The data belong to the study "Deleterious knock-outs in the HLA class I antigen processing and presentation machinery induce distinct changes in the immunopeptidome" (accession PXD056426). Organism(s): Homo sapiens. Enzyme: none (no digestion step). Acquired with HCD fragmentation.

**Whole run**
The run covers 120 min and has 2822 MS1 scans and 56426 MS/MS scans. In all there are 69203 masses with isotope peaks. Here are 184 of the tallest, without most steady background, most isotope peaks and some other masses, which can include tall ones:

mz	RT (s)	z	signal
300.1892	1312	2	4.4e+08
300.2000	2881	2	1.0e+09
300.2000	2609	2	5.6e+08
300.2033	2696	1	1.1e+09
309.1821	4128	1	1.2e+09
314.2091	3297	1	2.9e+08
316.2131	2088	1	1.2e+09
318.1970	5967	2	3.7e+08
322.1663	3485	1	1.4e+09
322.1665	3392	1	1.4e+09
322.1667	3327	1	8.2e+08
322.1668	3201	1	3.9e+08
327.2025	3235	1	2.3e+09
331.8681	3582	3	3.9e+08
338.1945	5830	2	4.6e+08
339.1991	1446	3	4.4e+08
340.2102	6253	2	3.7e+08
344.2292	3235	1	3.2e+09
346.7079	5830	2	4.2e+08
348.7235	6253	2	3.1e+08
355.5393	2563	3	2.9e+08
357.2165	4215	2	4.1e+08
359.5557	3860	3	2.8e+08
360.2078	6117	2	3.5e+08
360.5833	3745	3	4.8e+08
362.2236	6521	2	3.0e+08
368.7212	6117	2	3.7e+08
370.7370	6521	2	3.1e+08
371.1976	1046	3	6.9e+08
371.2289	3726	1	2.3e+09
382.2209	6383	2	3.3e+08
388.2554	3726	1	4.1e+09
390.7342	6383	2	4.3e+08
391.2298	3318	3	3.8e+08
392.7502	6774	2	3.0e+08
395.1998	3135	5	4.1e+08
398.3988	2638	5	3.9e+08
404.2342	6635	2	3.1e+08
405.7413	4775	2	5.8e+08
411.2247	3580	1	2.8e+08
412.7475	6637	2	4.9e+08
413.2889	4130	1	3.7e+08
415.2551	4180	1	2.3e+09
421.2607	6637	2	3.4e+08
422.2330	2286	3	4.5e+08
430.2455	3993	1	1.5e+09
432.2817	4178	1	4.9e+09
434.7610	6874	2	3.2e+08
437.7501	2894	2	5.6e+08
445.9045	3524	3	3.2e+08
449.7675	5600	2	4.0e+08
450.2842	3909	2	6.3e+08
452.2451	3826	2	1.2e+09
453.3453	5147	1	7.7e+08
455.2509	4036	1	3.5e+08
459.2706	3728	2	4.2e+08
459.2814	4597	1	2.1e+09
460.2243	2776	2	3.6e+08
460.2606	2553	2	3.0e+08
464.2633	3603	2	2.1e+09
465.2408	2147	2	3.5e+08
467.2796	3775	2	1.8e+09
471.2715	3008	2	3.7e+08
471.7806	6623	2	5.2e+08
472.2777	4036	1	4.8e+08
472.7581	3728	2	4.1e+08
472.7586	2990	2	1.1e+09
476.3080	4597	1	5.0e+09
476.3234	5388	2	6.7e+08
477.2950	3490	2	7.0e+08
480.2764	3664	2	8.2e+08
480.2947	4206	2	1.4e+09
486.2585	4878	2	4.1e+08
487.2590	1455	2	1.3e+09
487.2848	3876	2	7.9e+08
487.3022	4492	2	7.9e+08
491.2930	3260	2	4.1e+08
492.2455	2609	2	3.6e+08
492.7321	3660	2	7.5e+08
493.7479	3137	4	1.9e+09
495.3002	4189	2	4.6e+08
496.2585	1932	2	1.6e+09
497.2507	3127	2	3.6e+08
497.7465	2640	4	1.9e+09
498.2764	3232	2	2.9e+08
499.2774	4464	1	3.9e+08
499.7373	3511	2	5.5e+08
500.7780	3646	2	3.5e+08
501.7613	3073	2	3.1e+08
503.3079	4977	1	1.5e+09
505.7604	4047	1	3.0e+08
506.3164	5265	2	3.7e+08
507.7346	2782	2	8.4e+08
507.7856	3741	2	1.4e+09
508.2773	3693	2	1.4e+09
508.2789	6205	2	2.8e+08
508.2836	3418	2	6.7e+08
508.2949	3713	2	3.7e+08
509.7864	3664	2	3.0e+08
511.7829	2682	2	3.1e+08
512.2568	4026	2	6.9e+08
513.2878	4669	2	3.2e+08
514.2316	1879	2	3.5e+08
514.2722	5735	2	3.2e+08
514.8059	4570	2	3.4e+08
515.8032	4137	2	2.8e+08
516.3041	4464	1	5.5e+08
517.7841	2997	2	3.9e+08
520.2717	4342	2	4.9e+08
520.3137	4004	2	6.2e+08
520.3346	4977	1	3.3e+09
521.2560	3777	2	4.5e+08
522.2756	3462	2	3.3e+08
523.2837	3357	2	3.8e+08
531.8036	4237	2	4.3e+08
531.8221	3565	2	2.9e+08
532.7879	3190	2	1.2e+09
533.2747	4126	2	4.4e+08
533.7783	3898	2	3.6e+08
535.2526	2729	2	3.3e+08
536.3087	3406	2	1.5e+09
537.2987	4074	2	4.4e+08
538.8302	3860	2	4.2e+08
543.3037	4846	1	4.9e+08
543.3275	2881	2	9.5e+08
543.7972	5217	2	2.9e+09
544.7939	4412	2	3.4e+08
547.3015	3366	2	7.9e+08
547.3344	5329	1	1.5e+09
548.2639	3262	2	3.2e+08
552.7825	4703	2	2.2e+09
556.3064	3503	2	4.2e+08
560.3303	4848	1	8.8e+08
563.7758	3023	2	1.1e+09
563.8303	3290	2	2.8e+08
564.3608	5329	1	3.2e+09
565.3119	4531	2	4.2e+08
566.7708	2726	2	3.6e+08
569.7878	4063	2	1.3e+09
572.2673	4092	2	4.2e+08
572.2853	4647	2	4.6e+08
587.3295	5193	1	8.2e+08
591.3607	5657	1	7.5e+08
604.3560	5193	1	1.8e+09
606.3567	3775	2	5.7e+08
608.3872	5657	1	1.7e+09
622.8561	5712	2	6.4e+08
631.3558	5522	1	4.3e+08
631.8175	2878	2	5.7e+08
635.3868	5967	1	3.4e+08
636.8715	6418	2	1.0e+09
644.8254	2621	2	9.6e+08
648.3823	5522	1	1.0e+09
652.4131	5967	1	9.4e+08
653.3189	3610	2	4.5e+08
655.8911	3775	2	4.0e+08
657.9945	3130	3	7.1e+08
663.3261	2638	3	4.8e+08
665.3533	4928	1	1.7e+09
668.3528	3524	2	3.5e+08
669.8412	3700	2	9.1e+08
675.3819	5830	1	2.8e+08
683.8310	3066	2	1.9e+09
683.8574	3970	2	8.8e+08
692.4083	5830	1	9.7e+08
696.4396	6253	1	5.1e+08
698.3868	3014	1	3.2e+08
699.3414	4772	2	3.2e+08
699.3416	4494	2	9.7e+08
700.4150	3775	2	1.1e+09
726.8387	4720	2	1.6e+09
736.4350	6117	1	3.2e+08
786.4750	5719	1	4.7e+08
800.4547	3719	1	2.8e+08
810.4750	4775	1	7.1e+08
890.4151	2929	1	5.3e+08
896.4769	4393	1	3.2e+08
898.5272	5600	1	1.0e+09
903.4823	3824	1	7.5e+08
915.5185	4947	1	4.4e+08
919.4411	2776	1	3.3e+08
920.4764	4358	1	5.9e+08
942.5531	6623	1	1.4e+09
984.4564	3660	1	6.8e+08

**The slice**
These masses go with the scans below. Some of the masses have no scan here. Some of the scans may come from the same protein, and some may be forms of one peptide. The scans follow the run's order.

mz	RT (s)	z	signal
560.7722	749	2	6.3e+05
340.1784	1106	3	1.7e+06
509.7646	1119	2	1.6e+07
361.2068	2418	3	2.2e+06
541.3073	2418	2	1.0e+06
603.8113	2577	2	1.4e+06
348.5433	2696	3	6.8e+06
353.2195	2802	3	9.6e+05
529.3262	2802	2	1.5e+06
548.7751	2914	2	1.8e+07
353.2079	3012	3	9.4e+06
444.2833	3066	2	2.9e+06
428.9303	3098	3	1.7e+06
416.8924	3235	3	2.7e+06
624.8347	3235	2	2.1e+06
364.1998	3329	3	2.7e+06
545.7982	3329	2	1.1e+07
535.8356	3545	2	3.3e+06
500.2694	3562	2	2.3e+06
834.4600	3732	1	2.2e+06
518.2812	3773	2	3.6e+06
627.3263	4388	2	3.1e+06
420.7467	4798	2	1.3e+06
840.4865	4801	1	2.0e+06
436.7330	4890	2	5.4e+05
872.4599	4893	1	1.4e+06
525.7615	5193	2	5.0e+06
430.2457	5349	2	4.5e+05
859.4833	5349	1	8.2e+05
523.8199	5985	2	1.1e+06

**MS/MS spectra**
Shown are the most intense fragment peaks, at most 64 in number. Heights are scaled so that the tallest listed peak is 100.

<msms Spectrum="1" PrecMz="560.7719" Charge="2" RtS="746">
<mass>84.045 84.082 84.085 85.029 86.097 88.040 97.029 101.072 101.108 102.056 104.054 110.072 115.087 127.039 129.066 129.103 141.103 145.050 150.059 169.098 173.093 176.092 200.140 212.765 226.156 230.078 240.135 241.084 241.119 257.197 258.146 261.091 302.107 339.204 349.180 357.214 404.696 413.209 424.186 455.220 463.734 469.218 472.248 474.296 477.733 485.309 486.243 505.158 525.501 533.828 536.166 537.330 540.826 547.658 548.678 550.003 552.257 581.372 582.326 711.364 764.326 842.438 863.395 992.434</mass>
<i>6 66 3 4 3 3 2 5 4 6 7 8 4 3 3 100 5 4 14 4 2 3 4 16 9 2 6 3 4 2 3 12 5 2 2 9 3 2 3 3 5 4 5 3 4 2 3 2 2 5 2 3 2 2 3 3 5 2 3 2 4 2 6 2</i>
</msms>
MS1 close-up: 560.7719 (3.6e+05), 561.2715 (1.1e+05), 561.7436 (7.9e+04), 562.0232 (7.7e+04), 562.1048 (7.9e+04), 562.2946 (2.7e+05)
Top hit: KEVKDNQEM [99%]
From: General transcription factor IIH subunit 3 (GTF2H3, Q13889)
Peak labels:
84.05	immonium E-H2O
84.08	immonium K-NH3
88.04	immonium D
101.07	immonium Q
101.11	a1
102.06	immonium E
104.05	immonium M
150.06	y1
240.14	b2-H2O
241.12	b2-NH3
258.15	b2
261.09	y2-H2O
339.20	b3-H2O
349.18	b6-NH3 2+
357.21	b3
413.21	b7-NH3 2+
477.73	b8-NH3 2+
485.31	b4
486.24	b8 2+
552.26	p-NH3 2+
582.33	b5-H2O
764.33	y6
842.44	b7
863.40	y7
992.43	y8

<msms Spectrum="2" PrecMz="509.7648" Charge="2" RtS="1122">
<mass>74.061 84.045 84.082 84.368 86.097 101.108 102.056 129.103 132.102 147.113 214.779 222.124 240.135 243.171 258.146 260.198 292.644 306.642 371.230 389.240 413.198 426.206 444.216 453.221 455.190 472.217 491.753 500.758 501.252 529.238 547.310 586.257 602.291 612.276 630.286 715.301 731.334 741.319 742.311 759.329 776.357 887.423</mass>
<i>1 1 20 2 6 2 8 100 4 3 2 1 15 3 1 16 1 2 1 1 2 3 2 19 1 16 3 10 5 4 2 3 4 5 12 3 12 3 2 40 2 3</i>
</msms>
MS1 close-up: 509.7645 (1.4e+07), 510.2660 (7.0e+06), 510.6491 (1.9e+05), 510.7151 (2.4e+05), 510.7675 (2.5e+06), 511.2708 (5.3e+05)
Top hit: READGTEKL [99%]
From: Sacsin (SACS, Q9NZJ4)
Peak labels:
74.06	immonium T
84.05	immonium E-H2O
84.08	immonium K-NH3
86.10	immonium L/I
101.11	immonium K
102.06	immonium E
132.10	y1
243.17	y2-NH3
260.20	y2
306.64	b6-H2O 2+
371.23	y3-H2O
389.24	y3
444.22	b8 2+
455.19	b4-NH3
472.22	b4
500.76	p-H2O 2+
501.25	p-NH3 2+
529.24	b5
547.31	y5
602.29	a6
612.28	b6-H2O
630.29	b6
731.33	a7
741.32	b7-H2O
759.33	b7
887.42	b8

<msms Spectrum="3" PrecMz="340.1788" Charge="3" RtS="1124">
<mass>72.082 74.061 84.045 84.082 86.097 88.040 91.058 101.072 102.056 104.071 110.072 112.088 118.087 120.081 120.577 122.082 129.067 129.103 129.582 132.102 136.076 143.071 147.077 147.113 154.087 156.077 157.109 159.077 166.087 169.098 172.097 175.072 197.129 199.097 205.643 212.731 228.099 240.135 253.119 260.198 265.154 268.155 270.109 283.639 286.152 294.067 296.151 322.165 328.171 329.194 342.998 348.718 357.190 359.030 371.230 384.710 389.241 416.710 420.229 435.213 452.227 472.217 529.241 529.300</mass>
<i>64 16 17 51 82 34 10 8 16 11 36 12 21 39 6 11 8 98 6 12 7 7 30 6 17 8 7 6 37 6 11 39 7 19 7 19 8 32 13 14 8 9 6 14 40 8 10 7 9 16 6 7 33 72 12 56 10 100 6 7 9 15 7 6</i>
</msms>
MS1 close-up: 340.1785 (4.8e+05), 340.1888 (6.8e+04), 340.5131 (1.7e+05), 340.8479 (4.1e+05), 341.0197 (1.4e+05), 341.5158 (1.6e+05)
Same neutral mass as scan 2, in a different charge state and at about the same time. Recurring here: that scan's b4, b5, y1, y2 and y3.
Top hit: READGTEKL [99%]
From: Sacsin (SACS, Q9NZJ4)
Peak labels:
74.06	immonium T
84.05	immonium E-H2O
84.08	immonium K-NH3
86.10	immonium L/I
88.04	immonium D
102.06	immonium E
112.09	immonium R-NH3
132.10	y1
228.10	b4-NH3 2+
260.20	y2
265.15	y5-H2O 2+
286.15	b2
329.19	a3
357.19	b3
371.23	y3-H2O
389.24	y3
435.21	b8-H2O 2+
472.22	b4
529.24	b5
529.30	y5-H2O

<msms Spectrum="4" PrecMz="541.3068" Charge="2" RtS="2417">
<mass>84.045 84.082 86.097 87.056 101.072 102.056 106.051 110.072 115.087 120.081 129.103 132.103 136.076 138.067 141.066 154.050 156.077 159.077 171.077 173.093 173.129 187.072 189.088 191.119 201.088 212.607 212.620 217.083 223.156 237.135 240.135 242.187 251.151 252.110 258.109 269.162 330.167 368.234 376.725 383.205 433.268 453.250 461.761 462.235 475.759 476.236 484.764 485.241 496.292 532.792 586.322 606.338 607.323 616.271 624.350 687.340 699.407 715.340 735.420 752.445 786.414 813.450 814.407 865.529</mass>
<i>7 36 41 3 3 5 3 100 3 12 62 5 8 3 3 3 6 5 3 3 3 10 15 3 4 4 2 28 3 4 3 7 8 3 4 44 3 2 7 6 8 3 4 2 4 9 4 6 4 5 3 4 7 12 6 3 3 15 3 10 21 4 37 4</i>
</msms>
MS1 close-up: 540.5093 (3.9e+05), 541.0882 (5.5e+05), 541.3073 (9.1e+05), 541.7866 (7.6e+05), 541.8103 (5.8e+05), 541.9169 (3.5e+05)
Top hit: SEIKQINHL [99%]
From: E3 SUMO-protein ligase KIAA1586 (KIAA1586, Q9HCI6)
Peak labels:
84.05	immonium E-H2O
84.08	immonium K-NH3
86.10	immonium L/I
87.06	immonium N
101.07	immonium Q
102.06	immonium E
110.07	immonium H
132.10	y1
189.09	a2
217.08	b2
240.14	y4-NH3 2+
242.19	int(IK)
251.15	y2-H2O
252.11	int(NH)
269.16	y2
330.17	b3
376.73	y6 2+
383.21	y3
433.27	y7 2+
475.76	b8 2+
496.29	y4
532.79	p-NH3 2+
586.32	b5
607.32	y5-NH3
624.35	y5
699.41	b6
735.42	y6-NH3
752.45	y6
813.45	b7
865.53	y7

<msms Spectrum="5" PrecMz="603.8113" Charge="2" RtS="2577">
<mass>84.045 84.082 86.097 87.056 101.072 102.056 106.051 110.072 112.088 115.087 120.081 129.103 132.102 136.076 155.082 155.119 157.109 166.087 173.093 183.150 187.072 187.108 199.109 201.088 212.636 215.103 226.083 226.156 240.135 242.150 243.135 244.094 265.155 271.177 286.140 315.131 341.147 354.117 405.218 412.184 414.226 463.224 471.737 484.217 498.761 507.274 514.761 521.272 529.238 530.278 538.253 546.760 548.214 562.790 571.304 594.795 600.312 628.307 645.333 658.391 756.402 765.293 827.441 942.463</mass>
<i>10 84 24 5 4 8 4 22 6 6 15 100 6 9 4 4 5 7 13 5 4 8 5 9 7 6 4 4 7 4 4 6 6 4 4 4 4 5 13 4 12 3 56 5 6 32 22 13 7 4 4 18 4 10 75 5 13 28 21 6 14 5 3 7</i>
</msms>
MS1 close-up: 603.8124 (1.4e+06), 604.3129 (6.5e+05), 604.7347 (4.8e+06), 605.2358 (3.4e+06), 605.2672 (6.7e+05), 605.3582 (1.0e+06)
Top hit: REENVKADVF [99%]
From: Cullin-associated NEDD8-dissociated protein 1 (CAND1, Q86VP6) (or a close relative)
Peak labels:
84.05	immonium E-H2O
84.08	immonium K-NH3
87.06	immonium N
102.06	immonium E
112.09	immonium R-NH3
120.08	immonium F
166.09	y1
265.16	y2
286.14	int(ADV)
405.22	b7-H2O 2+
414.23	b7 2+
463.22	b8-NH3 2+
471.74	b8 2+
521.27	b9 2+
529.24	b4
600.31	a5
628.31	b5
756.40	b6
827.44	b7
942.46	b8

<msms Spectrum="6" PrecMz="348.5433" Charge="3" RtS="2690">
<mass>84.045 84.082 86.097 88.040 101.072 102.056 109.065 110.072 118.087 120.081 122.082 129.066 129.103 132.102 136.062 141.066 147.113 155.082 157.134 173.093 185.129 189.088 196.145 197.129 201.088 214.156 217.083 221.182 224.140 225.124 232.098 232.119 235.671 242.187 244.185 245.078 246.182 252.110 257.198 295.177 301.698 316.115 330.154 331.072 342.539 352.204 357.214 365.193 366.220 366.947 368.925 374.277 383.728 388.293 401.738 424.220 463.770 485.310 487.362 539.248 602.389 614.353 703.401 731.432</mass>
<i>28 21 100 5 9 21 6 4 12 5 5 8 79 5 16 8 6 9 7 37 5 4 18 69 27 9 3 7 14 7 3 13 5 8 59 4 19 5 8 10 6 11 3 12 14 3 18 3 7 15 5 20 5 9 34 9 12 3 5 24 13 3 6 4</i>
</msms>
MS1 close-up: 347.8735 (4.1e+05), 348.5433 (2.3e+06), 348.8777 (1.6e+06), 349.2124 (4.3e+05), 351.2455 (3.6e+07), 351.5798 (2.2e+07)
Top hit: QLAEDLKKV [99%]
From: Dynamin-like GTPase OPA1, mitochondrial (OPA1, O60313)
Peak labels:
84.05	immonium E-H2O
84.08	immonium K-NH3
86.10	immonium L/I
88.04	immonium D
101.07	a1
102.06	immonium E
118.09	y1
157.13	int(LA-CO)
173.09	int(AE-CO)
185.13	int(LA)
201.09	int(AE)
214.16	a2
217.08	int(ED-CO)
224.14	b2-H2O
225.12	b2-NH3
235.67	y4-NH3 2+
242.19	int(LK)
244.19	y4 2+
245.08	int(ED)
246.18	y2
257.20	int(KK)
295.18	b3-H2O
301.70	y5 2+
316.12	int(AED)
342.54	p-H2O 3+
357.21	y6-H2O 2+
366.22	y6 2+
374.28	y3
401.74	y7 2+
424.22	b4-H2O
463.77	b8 2+
485.31	int(DLKK)
487.36	y4
539.25	b5-H2O
602.39	y5
731.43	y6

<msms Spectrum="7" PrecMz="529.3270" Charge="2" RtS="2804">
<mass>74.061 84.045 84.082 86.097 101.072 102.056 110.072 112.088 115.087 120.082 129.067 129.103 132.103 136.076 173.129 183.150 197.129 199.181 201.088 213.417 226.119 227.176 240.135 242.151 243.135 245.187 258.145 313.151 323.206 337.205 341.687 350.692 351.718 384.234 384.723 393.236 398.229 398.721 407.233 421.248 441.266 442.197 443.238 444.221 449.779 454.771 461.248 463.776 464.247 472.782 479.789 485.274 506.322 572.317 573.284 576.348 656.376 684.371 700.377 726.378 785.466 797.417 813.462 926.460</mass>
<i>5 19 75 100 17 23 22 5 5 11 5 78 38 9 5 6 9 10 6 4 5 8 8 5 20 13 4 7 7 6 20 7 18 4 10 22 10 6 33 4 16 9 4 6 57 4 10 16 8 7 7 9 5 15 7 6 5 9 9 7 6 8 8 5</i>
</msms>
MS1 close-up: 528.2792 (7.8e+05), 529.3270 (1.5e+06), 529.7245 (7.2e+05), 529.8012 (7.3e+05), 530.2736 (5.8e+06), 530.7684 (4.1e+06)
Top hit: REASKQLLL [99%]
From: Ubiquitin carboxyl-terminal hydrolase 19 (USP19, O94966)
Peak labels:
84.05	immonium E-H2O
84.08	immonium K-NH3
86.10	immonium L/I
101.07	immonium Q
102.06	immonium E
112.09	immonium R-NH3
132.10	y1
227.18	y2-H2O
245.19	y2
341.69	b6-H2O 2+
350.69	b6 2+
398.23	b7-H2O 2+
398.72	b7-NH3 2+
407.23	b7 2+
444.22	b4
454.77	b8-H2O 2+
463.78	b8 2+
572.32	b5
700.38	b6
785.47	a7
813.46	b7
Likely co-fragmented peptide: KEQVPSGAEL/2 at m/z 529.28, with b2 258.15, b4 485.27, b7 726.38, b8 797.42, b9 926.46

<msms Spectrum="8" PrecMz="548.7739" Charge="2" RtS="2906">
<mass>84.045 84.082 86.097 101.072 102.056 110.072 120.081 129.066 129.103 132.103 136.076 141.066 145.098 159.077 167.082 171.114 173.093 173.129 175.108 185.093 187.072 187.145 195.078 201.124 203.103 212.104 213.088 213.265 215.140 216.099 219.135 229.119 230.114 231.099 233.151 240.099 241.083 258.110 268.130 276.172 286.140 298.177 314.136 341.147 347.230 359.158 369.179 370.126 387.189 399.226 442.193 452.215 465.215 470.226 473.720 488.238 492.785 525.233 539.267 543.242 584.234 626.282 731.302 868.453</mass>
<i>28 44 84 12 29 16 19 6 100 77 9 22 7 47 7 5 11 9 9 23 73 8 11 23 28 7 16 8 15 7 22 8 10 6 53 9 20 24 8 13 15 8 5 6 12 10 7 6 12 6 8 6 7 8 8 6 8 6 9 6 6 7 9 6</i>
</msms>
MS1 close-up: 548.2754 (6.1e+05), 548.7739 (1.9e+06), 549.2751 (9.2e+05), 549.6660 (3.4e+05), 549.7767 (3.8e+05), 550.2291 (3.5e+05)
Top hit: GEATTTTTTTL [99%]
From: Y-box-binding protein 3 (YBX3, P16989)
Peak labels:
84.05	immonium E-H2O
86.10	immonium L/I
102.06	immonium E
132.10	y1
159.08	a2
187.07	b2
215.14	y2-H2O
230.11	a3
233.15	y2
240.10	b3-H2O
258.11	b3
341.15	b4-H2O
359.16	b4
442.19	b5-H2O
543.24	b6-H2O

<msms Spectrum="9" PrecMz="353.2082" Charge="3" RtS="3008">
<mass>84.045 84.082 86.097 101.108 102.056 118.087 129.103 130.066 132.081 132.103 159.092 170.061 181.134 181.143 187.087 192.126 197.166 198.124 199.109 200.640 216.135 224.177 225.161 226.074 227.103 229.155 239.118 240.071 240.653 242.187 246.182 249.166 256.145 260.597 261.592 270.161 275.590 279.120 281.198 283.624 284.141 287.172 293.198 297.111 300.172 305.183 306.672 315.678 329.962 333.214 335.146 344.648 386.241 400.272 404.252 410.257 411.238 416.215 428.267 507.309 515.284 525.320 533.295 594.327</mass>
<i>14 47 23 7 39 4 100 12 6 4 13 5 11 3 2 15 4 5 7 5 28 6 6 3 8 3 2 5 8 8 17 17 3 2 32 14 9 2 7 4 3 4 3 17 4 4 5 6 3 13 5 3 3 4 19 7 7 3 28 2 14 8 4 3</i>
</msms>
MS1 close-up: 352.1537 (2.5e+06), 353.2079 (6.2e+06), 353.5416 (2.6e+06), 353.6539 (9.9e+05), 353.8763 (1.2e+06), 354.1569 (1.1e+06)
Top hit: KLWPEASKV [99%]
From: Sacsin (SACS, Q9NZJ4)
Peak labels:
84.05	immonium E-H2O
84.08	immonium K-NH3
86.10	immonium L/I
101.11	a1
102.06	immonium E
118.09	y1
159.09	immonium W
224.18	b2-H2O
225.16	b2-NH3
229.16	y2-NH3
242.19	b2
246.18	y2
287.17	int(ASK)
306.67	y6-H2O 2+
315.68	y6 2+
333.21	y3
386.24	y4-H2O
400.27	a3
404.25	y4
410.26	b3-H2O
411.24	b3-NH3
416.22	int(EASK)
428.27	b3
507.31	b4-H2O
515.28	y5-H2O
525.32	b4
533.30	y5

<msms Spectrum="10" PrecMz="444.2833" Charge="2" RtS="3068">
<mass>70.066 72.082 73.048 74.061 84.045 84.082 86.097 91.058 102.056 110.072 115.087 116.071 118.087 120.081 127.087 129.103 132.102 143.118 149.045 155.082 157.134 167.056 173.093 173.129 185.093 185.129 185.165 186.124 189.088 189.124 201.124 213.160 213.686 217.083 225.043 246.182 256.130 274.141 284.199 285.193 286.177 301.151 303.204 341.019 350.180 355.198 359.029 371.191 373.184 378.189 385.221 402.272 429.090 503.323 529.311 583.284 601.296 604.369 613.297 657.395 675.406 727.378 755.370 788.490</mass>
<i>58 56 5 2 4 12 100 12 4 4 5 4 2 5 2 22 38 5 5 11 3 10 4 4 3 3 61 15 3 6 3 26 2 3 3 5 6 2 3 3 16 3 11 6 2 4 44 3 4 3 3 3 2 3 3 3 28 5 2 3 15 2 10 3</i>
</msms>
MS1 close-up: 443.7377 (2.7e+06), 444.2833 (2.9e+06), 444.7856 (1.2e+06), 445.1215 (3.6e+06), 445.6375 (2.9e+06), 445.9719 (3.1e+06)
Top hit: VLATTVGKV [99%]
From: A-kinase anchor protein 1, mitochondrial (AKAP1, Q92667)
Peak labels:
72.08	immonium V
74.06	immonium T
84.08	immonium K-NH3
86.10	immonium L/I
118.09	y1
155.08	int(AT-H2O)
157.13	int(LA-CO)
173.09	int(AT)
173.13	int(TV-CO)
185.13	int(LA)
185.17	a2
186.12	int(GK)
201.12	int(TV)
213.16	b2
246.18	y2
256.13	int(ATT-H2O)
274.14	int(ATT)
284.20	b3
285.19	y3-H2O
286.18	y3-NH3
303.20	y3
402.27	y4
503.32	y5
604.37	y6
657.40	y7-H2O
675.41	y7
788.49	y8

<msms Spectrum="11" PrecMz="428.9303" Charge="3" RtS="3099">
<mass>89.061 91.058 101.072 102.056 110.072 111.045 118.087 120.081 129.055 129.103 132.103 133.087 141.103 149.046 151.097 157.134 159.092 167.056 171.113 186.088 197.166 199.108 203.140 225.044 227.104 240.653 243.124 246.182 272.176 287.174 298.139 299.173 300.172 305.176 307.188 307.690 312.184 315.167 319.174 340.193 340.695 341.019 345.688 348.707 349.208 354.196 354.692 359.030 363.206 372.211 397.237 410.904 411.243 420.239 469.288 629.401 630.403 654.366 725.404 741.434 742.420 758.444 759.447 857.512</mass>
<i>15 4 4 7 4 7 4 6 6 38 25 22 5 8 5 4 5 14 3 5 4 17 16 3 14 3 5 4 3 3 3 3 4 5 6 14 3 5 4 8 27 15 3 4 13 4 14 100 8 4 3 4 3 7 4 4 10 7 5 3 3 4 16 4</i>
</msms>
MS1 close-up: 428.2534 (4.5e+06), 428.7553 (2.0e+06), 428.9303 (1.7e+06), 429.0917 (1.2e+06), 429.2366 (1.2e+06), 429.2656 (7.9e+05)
Top hit: KLWPEASKVKV [90%]
From: Sacsin (SACS, Q9NZJ4)
Peak labels:
102.06	immonium E
118.09	y1
159.09	immonium W
246.18	y2
319.17	b5-NH3 2+
354.20	b6-H2O 2+
354.69	b6-NH3 2+
363.21	b6 2+
411.24	b3-NH3
654.37	b5
725.40	b6
857.51	y8

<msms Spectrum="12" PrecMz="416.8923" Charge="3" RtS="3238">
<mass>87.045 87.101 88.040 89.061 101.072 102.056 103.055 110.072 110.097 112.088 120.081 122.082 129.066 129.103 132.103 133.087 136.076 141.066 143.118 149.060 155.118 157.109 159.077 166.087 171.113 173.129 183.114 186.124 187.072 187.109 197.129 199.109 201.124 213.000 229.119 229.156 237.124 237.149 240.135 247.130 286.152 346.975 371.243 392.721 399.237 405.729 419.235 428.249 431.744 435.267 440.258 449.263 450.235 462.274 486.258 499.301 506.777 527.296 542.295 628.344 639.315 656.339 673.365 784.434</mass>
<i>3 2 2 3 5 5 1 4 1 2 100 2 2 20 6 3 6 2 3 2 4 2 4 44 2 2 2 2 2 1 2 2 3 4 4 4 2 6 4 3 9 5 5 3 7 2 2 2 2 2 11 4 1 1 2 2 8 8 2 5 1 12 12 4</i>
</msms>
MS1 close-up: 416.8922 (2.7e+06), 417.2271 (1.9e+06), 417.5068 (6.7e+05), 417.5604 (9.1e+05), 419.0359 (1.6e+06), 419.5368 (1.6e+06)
Top hit: REIQEKLDAF [99%]
From: Dynamin-like GTPase OPA1, mitochondrial (OPA1, O60313)
Peak labels:
88.04	immonium D
101.07	immonium Q
102.06	immonium E
112.09	immonium R-NH3
120.08	immonium F
159.08	int(DA-CO)
166.09	y1
187.07	int(DA)
201.12	int(LD-CO)
229.12	int(LD)
237.12	y2
286.15	b2
371.24	a3
392.72	b6 2+
399.24	b3
428.25	int(KLDA)
440.26	b7-H2O 2+
449.26	b7 2+
486.26	int(EKLD)
499.30	a4
506.78	b8 2+
527.30	b4
542.30	b9 2+
628.34	a5
639.32	b5-NH3
656.34	b5
784.43	b6

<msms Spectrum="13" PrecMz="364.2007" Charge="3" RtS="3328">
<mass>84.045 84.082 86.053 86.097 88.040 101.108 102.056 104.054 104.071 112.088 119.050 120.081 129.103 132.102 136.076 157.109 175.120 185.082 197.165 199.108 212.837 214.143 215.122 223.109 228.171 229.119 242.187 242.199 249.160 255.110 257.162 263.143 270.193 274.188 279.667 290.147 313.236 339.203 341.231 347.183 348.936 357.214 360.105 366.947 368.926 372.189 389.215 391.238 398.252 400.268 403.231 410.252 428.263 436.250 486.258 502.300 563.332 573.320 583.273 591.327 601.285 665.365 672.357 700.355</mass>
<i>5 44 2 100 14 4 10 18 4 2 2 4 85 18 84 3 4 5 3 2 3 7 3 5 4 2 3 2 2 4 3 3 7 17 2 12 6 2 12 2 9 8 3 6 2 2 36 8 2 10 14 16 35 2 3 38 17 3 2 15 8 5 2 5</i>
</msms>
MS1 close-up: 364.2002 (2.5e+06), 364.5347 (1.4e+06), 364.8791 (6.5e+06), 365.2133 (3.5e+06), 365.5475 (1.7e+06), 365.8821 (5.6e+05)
Top hit: KLDEDVKMI [99%]
From: Nuclear transcription factor Y subunit gamma (NFYC, Q13952)
Peak labels:
84.05	immonium E-H2O
84.08	immonium K-NH3
86.10	immonium L/I
88.04	immonium D
101.11	a1
102.06	immonium E
104.05	immonium M
132.10	y1
242.19	b2
263.14	y2
339.20	b3-H2O
357.21	b3
360.11	int(DED)
391.24	y3
486.26	b4
583.27	b5-H2O
601.29	b5
672.36	a6
700.36	b6
Likely co-fragmented peptide: RLASYLDRV/3 at m/z 364.88, with b2 270.19, y2 274.19, b3 341.23, y3 389.22, b4 428.26, y4 502.30, b5 591.33, y5 665.37

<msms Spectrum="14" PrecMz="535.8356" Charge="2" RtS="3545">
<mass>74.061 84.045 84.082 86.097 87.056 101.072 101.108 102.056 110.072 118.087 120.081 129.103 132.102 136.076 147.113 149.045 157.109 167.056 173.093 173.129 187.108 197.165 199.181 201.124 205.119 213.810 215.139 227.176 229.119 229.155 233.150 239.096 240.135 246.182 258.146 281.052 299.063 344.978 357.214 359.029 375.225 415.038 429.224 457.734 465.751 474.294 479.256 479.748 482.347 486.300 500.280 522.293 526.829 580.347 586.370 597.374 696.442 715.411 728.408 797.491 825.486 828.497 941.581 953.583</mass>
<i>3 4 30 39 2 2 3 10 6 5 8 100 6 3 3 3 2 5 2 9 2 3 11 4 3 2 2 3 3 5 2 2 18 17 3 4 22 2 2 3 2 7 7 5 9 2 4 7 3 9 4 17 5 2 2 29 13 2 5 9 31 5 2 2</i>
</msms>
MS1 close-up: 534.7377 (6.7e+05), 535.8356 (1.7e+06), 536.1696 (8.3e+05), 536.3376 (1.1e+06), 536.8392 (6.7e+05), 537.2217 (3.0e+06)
Top hit: RILVDVEKV [99%]
From: Glycogen phosphorylase, brain form (PYGB, P11216)
Peak labels:
84.05	immonium E-H2O
84.08	immonium K-NH3
86.10	immonium L/I
101.11	immonium K
102.06	immonium E
118.09	y1
229.16	y2-NH3
246.18	y2
357.21	y3-H2O
375.23	y3
474.29	y4
482.35	b4
526.83	p-H2O 2+
580.35	b5-NH3
597.37	b5
696.44	b6
797.49	a7
825.49	b7
953.58	b8

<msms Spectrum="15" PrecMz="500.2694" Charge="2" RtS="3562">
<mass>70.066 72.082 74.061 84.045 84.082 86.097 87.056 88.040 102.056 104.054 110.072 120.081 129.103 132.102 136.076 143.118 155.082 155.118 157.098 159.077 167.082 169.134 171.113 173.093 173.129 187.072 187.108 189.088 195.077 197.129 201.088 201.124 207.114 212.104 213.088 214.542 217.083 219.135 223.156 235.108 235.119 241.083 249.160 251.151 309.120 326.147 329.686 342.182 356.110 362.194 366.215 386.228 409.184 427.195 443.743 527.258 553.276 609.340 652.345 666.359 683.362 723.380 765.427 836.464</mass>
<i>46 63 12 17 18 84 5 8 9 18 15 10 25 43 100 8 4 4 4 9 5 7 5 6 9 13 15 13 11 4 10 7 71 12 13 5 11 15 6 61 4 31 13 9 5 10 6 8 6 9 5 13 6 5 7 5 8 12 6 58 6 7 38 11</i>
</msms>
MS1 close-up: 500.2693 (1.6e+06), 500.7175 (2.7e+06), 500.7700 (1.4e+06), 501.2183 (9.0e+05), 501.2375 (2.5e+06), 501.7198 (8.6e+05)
Top hit: YAVGGYTRL [99%]
From: Actin-binding protein IPP (IPP, Q9Y573)
Peak labels:
72.08	immonium V
74.06	immonium T
86.10	immonium L/I
129.10	int(VG-CO)
132.10	y1
136.08	immonium Y
143.12	int(AV-CO)
157.10	int(VG)
171.11	int(AV)
207.11	a2
235.11	b2
609.34	y5
666.36	y6
765.43	y7
836.46	y8

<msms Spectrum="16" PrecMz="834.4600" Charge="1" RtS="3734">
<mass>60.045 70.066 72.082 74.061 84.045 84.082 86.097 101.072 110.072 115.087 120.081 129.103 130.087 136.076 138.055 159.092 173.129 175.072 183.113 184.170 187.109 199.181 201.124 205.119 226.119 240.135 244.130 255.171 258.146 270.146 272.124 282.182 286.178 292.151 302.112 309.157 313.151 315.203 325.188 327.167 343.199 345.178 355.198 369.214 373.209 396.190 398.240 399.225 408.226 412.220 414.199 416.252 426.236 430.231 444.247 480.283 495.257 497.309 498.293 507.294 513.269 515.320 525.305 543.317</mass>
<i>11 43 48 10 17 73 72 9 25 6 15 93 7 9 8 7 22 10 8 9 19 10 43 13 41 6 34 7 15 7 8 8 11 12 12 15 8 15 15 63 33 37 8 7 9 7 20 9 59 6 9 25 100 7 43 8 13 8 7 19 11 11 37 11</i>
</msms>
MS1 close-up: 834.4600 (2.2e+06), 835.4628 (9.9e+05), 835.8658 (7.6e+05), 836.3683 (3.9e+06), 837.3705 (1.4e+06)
Top hit: TVGSVVSSV [99%]
From: YTH domain-containing family protein 1 (YTHDF1, Q9BYJ9)
Peak labels:
60.05	immonium S
72.08	immonium V
74.06	a1
173.13	a2
187.11	y2-H2O
201.12	b2
205.12	y2
226.12	int(VGS-H2O)
244.13	int(VGS)
258.15	b3
286.18	int(SVV)
292.15	y3
327.17	b4-H2O
343.20	int(VGSV)
345.18	b4
373.21	y4-H2O
416.25	a5
426.24	b5-H2O
444.25	b5
515.32	a6
525.31	b6-H2O
543.32	b6

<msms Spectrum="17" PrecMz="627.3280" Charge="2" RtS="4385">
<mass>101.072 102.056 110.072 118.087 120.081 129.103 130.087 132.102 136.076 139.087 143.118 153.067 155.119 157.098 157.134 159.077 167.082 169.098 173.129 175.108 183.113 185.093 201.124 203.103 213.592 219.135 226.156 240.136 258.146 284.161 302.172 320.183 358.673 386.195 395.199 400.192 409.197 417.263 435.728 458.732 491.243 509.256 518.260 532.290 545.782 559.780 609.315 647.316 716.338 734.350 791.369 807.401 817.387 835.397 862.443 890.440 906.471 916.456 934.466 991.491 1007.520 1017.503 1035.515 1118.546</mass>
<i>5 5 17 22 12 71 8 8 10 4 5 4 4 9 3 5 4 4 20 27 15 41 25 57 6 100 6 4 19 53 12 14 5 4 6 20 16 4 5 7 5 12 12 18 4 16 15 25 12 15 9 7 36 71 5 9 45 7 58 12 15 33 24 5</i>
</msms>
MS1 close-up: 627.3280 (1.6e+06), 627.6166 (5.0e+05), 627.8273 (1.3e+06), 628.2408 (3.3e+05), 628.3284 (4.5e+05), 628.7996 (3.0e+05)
Top hit: RLFDDSTVTTV [99%]
From: Ubiquitin carboxyl-terminal hydrolase 19 (USP19, O94966)
Peak labels:
118.09	y1
120.08	immonium F
175.11	int(TT-CO)
185.09	int(TT-H2O)
201.12	y2-H2O
203.10	int(TT)
219.14	y2
302.17	y3-H2O
320.18	y3
358.67	b6-H2O 2+
409.20	b7-H2O 2+
417.26	b3
458.73	b8-H2O 2+
509.26	b9-H2O 2+
518.26	b9 2+
532.29	b4
559.78	b10-H2O 2+
647.32	b5
716.34	b6-H2O
734.35	b6
807.40	a7
817.39	b7-H2O
835.40	b7
906.47	a8
916.46	b8-H2O
934.47	b8
1007.52	a9
1017.50	b9-H2O
1035.52	b9
1118.55	b10-H2O

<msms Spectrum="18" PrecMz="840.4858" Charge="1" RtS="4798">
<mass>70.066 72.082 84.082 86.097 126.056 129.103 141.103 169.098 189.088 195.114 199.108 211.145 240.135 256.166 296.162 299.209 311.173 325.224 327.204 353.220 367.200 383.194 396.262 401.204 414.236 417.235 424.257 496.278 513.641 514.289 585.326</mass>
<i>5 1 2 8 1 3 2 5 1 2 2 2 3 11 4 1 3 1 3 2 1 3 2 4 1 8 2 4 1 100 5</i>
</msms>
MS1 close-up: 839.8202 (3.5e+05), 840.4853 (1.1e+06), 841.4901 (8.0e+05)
Top hit: AAIAPPTSL [70%]; else ALAAPPVTT [15%]
From: Splicing factor 45 (RBM17, Q96I25), if the peptide is right
Peak labels under the best match:
70.07	immonium P
86.10	immonium L/I
141.10	int(AP-CO)
169.10	int(AP)
189.09	int(TS)
195.11	int(PP)
199.11	int(PT)
256.17	b3
296.16	int(PPT)
299.21	a4
327.20	b4
353.22	int(AIAP)
367.20	int(APPT)
383.19	int(PPTS)
396.26	a5
417.24	y4
424.26	b5
496.28	y5-H2O
514.29	y5
585.33	y6

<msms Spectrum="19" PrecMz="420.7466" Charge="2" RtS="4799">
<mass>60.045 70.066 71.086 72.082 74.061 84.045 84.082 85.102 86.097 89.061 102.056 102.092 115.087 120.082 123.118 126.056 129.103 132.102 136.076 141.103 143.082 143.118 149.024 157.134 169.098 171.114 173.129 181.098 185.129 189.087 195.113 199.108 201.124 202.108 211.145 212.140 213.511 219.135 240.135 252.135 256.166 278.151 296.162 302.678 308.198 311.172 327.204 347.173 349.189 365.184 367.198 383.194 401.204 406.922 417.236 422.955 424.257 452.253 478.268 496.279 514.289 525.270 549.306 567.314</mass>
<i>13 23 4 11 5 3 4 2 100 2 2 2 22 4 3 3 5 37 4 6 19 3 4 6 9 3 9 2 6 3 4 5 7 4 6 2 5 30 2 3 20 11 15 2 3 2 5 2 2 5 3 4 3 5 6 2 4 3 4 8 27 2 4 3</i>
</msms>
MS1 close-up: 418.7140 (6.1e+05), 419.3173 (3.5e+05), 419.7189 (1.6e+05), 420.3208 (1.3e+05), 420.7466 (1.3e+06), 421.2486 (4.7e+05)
Top hit: AAIAPPTSL [99%]
From: Splicing factor 45 (RBM17, Q96I25)
Peak labels:
60.05	immonium S
70.07	immonium P
74.06	immonium T
86.10	immonium L/I
115.09	a2
132.10	y1
141.10	int(AP-CO)
143.08	b2
157.13	int(AI-CO)
169.10	int(AP)
171.11	int(PT-CO)
181.10	int(PT-H2O)
185.13	int(AI)
189.09	int(TS)
195.11	int(PP)
199.11	int(PT)
201.12	y2-H2O
219.14	y2
256.17	b3
278.15	int(PPT-H2O)
296.16	int(PPT)
327.20	b4
367.20	int(APPT)
383.19	int(PPTS)
417.24	y4
424.26	b5
496.28	y5-H2O
514.29	y5
567.31	y6-H2O

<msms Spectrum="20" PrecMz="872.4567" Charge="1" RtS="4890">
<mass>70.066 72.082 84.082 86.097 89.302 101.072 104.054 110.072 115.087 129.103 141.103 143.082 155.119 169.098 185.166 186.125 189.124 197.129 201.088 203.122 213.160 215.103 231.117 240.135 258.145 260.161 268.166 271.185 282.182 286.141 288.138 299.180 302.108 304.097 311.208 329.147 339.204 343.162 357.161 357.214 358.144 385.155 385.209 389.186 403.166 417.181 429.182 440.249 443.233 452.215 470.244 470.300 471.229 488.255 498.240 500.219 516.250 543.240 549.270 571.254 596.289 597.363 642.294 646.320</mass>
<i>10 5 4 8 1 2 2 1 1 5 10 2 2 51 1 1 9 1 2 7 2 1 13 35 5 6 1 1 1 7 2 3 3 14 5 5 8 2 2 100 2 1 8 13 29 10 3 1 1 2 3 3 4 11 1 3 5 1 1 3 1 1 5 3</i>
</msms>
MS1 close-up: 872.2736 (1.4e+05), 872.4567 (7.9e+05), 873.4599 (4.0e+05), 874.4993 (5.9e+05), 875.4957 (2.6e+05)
Top hit: VMGDIPAAV [99%]
From: Nuclear autoantigenic sperm protein (NASP, P49321)
Peak labels:
70.07	immonium P
72.08	immonium V
86.10	immonium L/I
104.05	immonium M
115.09	int(AA-CO)
141.10	int(PA-CO)
143.08	int(AA)
169.10	int(PA)
189.12	y2
203.12	a2
231.12	b2
240.14	int(PAA)
260.16	y3
282.18	int(IPA)
286.14	int(GDI)
288.14	b3
304.10	int(MGD)
339.20	y4-H2O
357.21	y4
385.16	b4-H2O
403.17	b4
417.18	int(MGDI)
470.30	y5
488.26	a5
498.24	b5-H2O
516.25	b5

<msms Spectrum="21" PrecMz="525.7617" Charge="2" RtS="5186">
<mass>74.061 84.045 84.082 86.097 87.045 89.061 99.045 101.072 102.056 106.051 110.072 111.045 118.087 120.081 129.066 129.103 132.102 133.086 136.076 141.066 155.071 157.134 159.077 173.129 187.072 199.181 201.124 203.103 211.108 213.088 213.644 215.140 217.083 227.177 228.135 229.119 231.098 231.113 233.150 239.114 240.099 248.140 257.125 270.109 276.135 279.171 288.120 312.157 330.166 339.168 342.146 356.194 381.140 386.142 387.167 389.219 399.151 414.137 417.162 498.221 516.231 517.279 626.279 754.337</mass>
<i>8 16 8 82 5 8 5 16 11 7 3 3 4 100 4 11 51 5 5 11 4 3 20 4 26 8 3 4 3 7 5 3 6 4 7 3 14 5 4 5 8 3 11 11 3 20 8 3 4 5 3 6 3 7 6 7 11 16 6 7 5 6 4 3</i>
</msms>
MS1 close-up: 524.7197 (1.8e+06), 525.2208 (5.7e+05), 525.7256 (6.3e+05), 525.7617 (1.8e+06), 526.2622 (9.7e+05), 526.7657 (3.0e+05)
Top hit: GETEVQQFL [99%]
From: Transmembrane and coiled-coil domain-containing protein 6 (TMCO6, Q96DC7)
Peak labels:
74.06	immonium T
84.05	immonium E-H2O
86.10	immonium L/I
101.07	immonium Q
102.06	immonium E
120.08	immonium F
132.10	y1
159.08	a2
187.07	b2
201.12	int(EV-CO)
203.10	int(ET-CO)
211.11	int(EV-H2O)
213.09	int(ET-H2O)
228.14	int(VQ)
229.12	int(EV)
231.10	int(ET)
248.14	int(QF-CO)
257.13	int(QQ)
270.11	b3-H2O
276.14	int(QF)
279.17	y2
288.12	b3
312.16	int(TEV-H2O)
330.17	int(TEV)
356.19	int(VQQ)
389.22	y3-H2O
399.15	b4-H2O
417.16	b4
498.22	b5-H2O
516.23	b5
517.28	y4-H2O
626.28	b6-H2O
754.34	b7-H2O

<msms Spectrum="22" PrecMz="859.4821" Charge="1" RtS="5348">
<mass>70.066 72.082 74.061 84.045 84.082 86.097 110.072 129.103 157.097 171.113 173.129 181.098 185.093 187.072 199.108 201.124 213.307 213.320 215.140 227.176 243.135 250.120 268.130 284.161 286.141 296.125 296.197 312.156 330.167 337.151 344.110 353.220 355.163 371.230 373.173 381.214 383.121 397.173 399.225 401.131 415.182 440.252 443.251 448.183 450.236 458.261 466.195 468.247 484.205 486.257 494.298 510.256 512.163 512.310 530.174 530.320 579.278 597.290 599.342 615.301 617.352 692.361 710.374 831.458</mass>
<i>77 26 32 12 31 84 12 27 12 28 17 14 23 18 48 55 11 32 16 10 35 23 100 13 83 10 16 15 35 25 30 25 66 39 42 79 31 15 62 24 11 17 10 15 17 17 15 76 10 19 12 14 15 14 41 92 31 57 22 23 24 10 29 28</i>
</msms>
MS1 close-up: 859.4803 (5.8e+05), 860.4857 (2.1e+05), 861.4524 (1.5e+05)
Top hit: IESPTSIL [85%]; else something unlisted [15%]
From: Sacsin (SACS, Q9NZJ4)
Peak labels:
70.07	immonium P
74.06	immonium T
84.05	immonium E-H2O
86.10	immonium L/I
215.14	a2
227.18	y2-H2O
243.14	b2
268.13	int(SPT-H2O)
286.14	int(SPT)
330.17	b3
373.17	int(SPTS)
399.23	int(PTSI)
415.18	int(ESPT)
510.26	b5-H2O
512.31	y5-H2O
530.32	y5
597.29	b6-H2O
599.34	y6-H2O
615.30	b6
617.35	y6
710.37	b7-H2O

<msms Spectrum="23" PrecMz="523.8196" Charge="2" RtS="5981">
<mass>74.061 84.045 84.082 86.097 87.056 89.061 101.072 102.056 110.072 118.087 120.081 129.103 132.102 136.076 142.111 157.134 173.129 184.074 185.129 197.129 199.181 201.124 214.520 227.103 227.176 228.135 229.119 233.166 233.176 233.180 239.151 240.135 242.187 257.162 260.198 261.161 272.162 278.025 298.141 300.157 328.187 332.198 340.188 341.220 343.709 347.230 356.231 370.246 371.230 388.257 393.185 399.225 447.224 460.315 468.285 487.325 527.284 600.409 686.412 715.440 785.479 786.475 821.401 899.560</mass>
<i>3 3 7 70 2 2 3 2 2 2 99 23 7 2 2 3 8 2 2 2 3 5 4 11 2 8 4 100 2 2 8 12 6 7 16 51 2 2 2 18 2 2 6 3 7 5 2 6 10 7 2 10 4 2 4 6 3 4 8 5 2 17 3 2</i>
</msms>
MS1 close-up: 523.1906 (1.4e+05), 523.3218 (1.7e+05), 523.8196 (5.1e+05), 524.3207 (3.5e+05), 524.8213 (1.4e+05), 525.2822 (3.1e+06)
Top hit: FLADIVQKL [99%]
From: Sacsin (SACS, Q9NZJ4)
Peak labels:
84.05	immonium Q-NH3
84.08	immonium K-NH3
86.10	immonium L/I
101.07	immonium Q
120.08	immonium F
132.10	y1
157.13	int(LA-CO)
185.13	int(LA)
201.12	int(DI-CO)
228.14	int(VQ)
229.12	int(DI)
233.17	a2
242.19	y2-H2O
257.16	int(QK)
260.20	y2
261.16	b2
300.16	int(LAD)
328.19	int(DIV)
332.20	b3
341.22	int(IVQ)
356.23	int(VQK)
370.25	y3-H2O
371.23	y3-NH3
388.26	y3
399.23	int(ADIV)
447.22	b4
487.33	y4
600.41	y5
715.44	y6
786.48	y7
899.56	y8

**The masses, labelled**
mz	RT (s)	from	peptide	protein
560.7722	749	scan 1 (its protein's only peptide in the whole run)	KEVKDNQEM	GTF2H3 (rests on one peptide)
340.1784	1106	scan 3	READGTEKL	SACS
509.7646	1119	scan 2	READGTEKL	SACS
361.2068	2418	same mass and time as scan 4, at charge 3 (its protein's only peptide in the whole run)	SEIKQINHL	KIAA1586 (rests on one peptide)
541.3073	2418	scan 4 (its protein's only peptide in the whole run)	SEIKQINHL	KIAA1586 (rests on one peptide)
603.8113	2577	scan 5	REENVKADVF	CAND1 (or a close relative)
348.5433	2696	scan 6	QLAEDLKKV	OPA1
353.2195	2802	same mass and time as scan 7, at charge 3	REASKQLLL	USP19
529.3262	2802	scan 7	REASKQLLL	USP19
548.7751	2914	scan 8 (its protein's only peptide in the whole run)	GEATTTTTTTL	YBX3 (rests on one peptide)
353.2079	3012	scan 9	KLWPEASKV	SACS
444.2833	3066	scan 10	VLATTVGKV	AKAP1
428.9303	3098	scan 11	KLWPEASKVKV	SACS
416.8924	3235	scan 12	REIQEKLDAF	OPA1
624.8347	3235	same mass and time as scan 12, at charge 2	REIQEKLDAF	OPA1
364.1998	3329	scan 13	KLDEDVKMI	NFYC
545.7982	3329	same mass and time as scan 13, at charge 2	KLDEDVKMI	NFYC
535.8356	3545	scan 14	RILVDVEKV	PYGB
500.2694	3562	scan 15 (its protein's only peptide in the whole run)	YAVGGYTRL	IPP (rests on one peptide)
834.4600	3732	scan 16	TVGSVVSSV	YTHDF1
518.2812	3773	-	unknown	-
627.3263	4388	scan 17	RLFDDSTVTTV	USP19
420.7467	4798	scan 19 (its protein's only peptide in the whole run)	AAIAPPTSL	RBM17 (rests on one peptide)
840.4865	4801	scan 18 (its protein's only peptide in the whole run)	AAIAPPTSL (uncertain)	RBM17, if the peptide is right (rests on one peptide)
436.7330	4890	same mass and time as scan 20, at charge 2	VMGDIPAAV	NASP
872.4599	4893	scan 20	VMGDIPAAV	NASP
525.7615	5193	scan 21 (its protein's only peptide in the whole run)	GETEVQQFL	TMCO6 (rests on one peptide)
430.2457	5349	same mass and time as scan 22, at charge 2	IESPTSIL	SACS
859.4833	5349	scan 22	IESPTSIL	SACS
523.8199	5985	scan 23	FLADIVQKL	SACS

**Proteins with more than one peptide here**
- Scans 2, 3, 9, 11, 22 and 23: 5 peptides of Sacsin (SACS, Q9NZJ4). These scans cover residues 321-329, 533-543, 839-847 and 3355-3362 of its 4579 residues.
- Scans 6 and 12: 2 peptides of Dynamin-like GTPase OPA1, mitochondrial (OPA1, O60313). These scans cover residues 934-952 of its 960 residues.
- Scans 7 and 17: 2 peptides of Ubiquitin carboxyl-terminal hydrolase 19 (USP19, O94966). These scans cover residues 1088-1096 and 1186-1196 of its 1318 residues.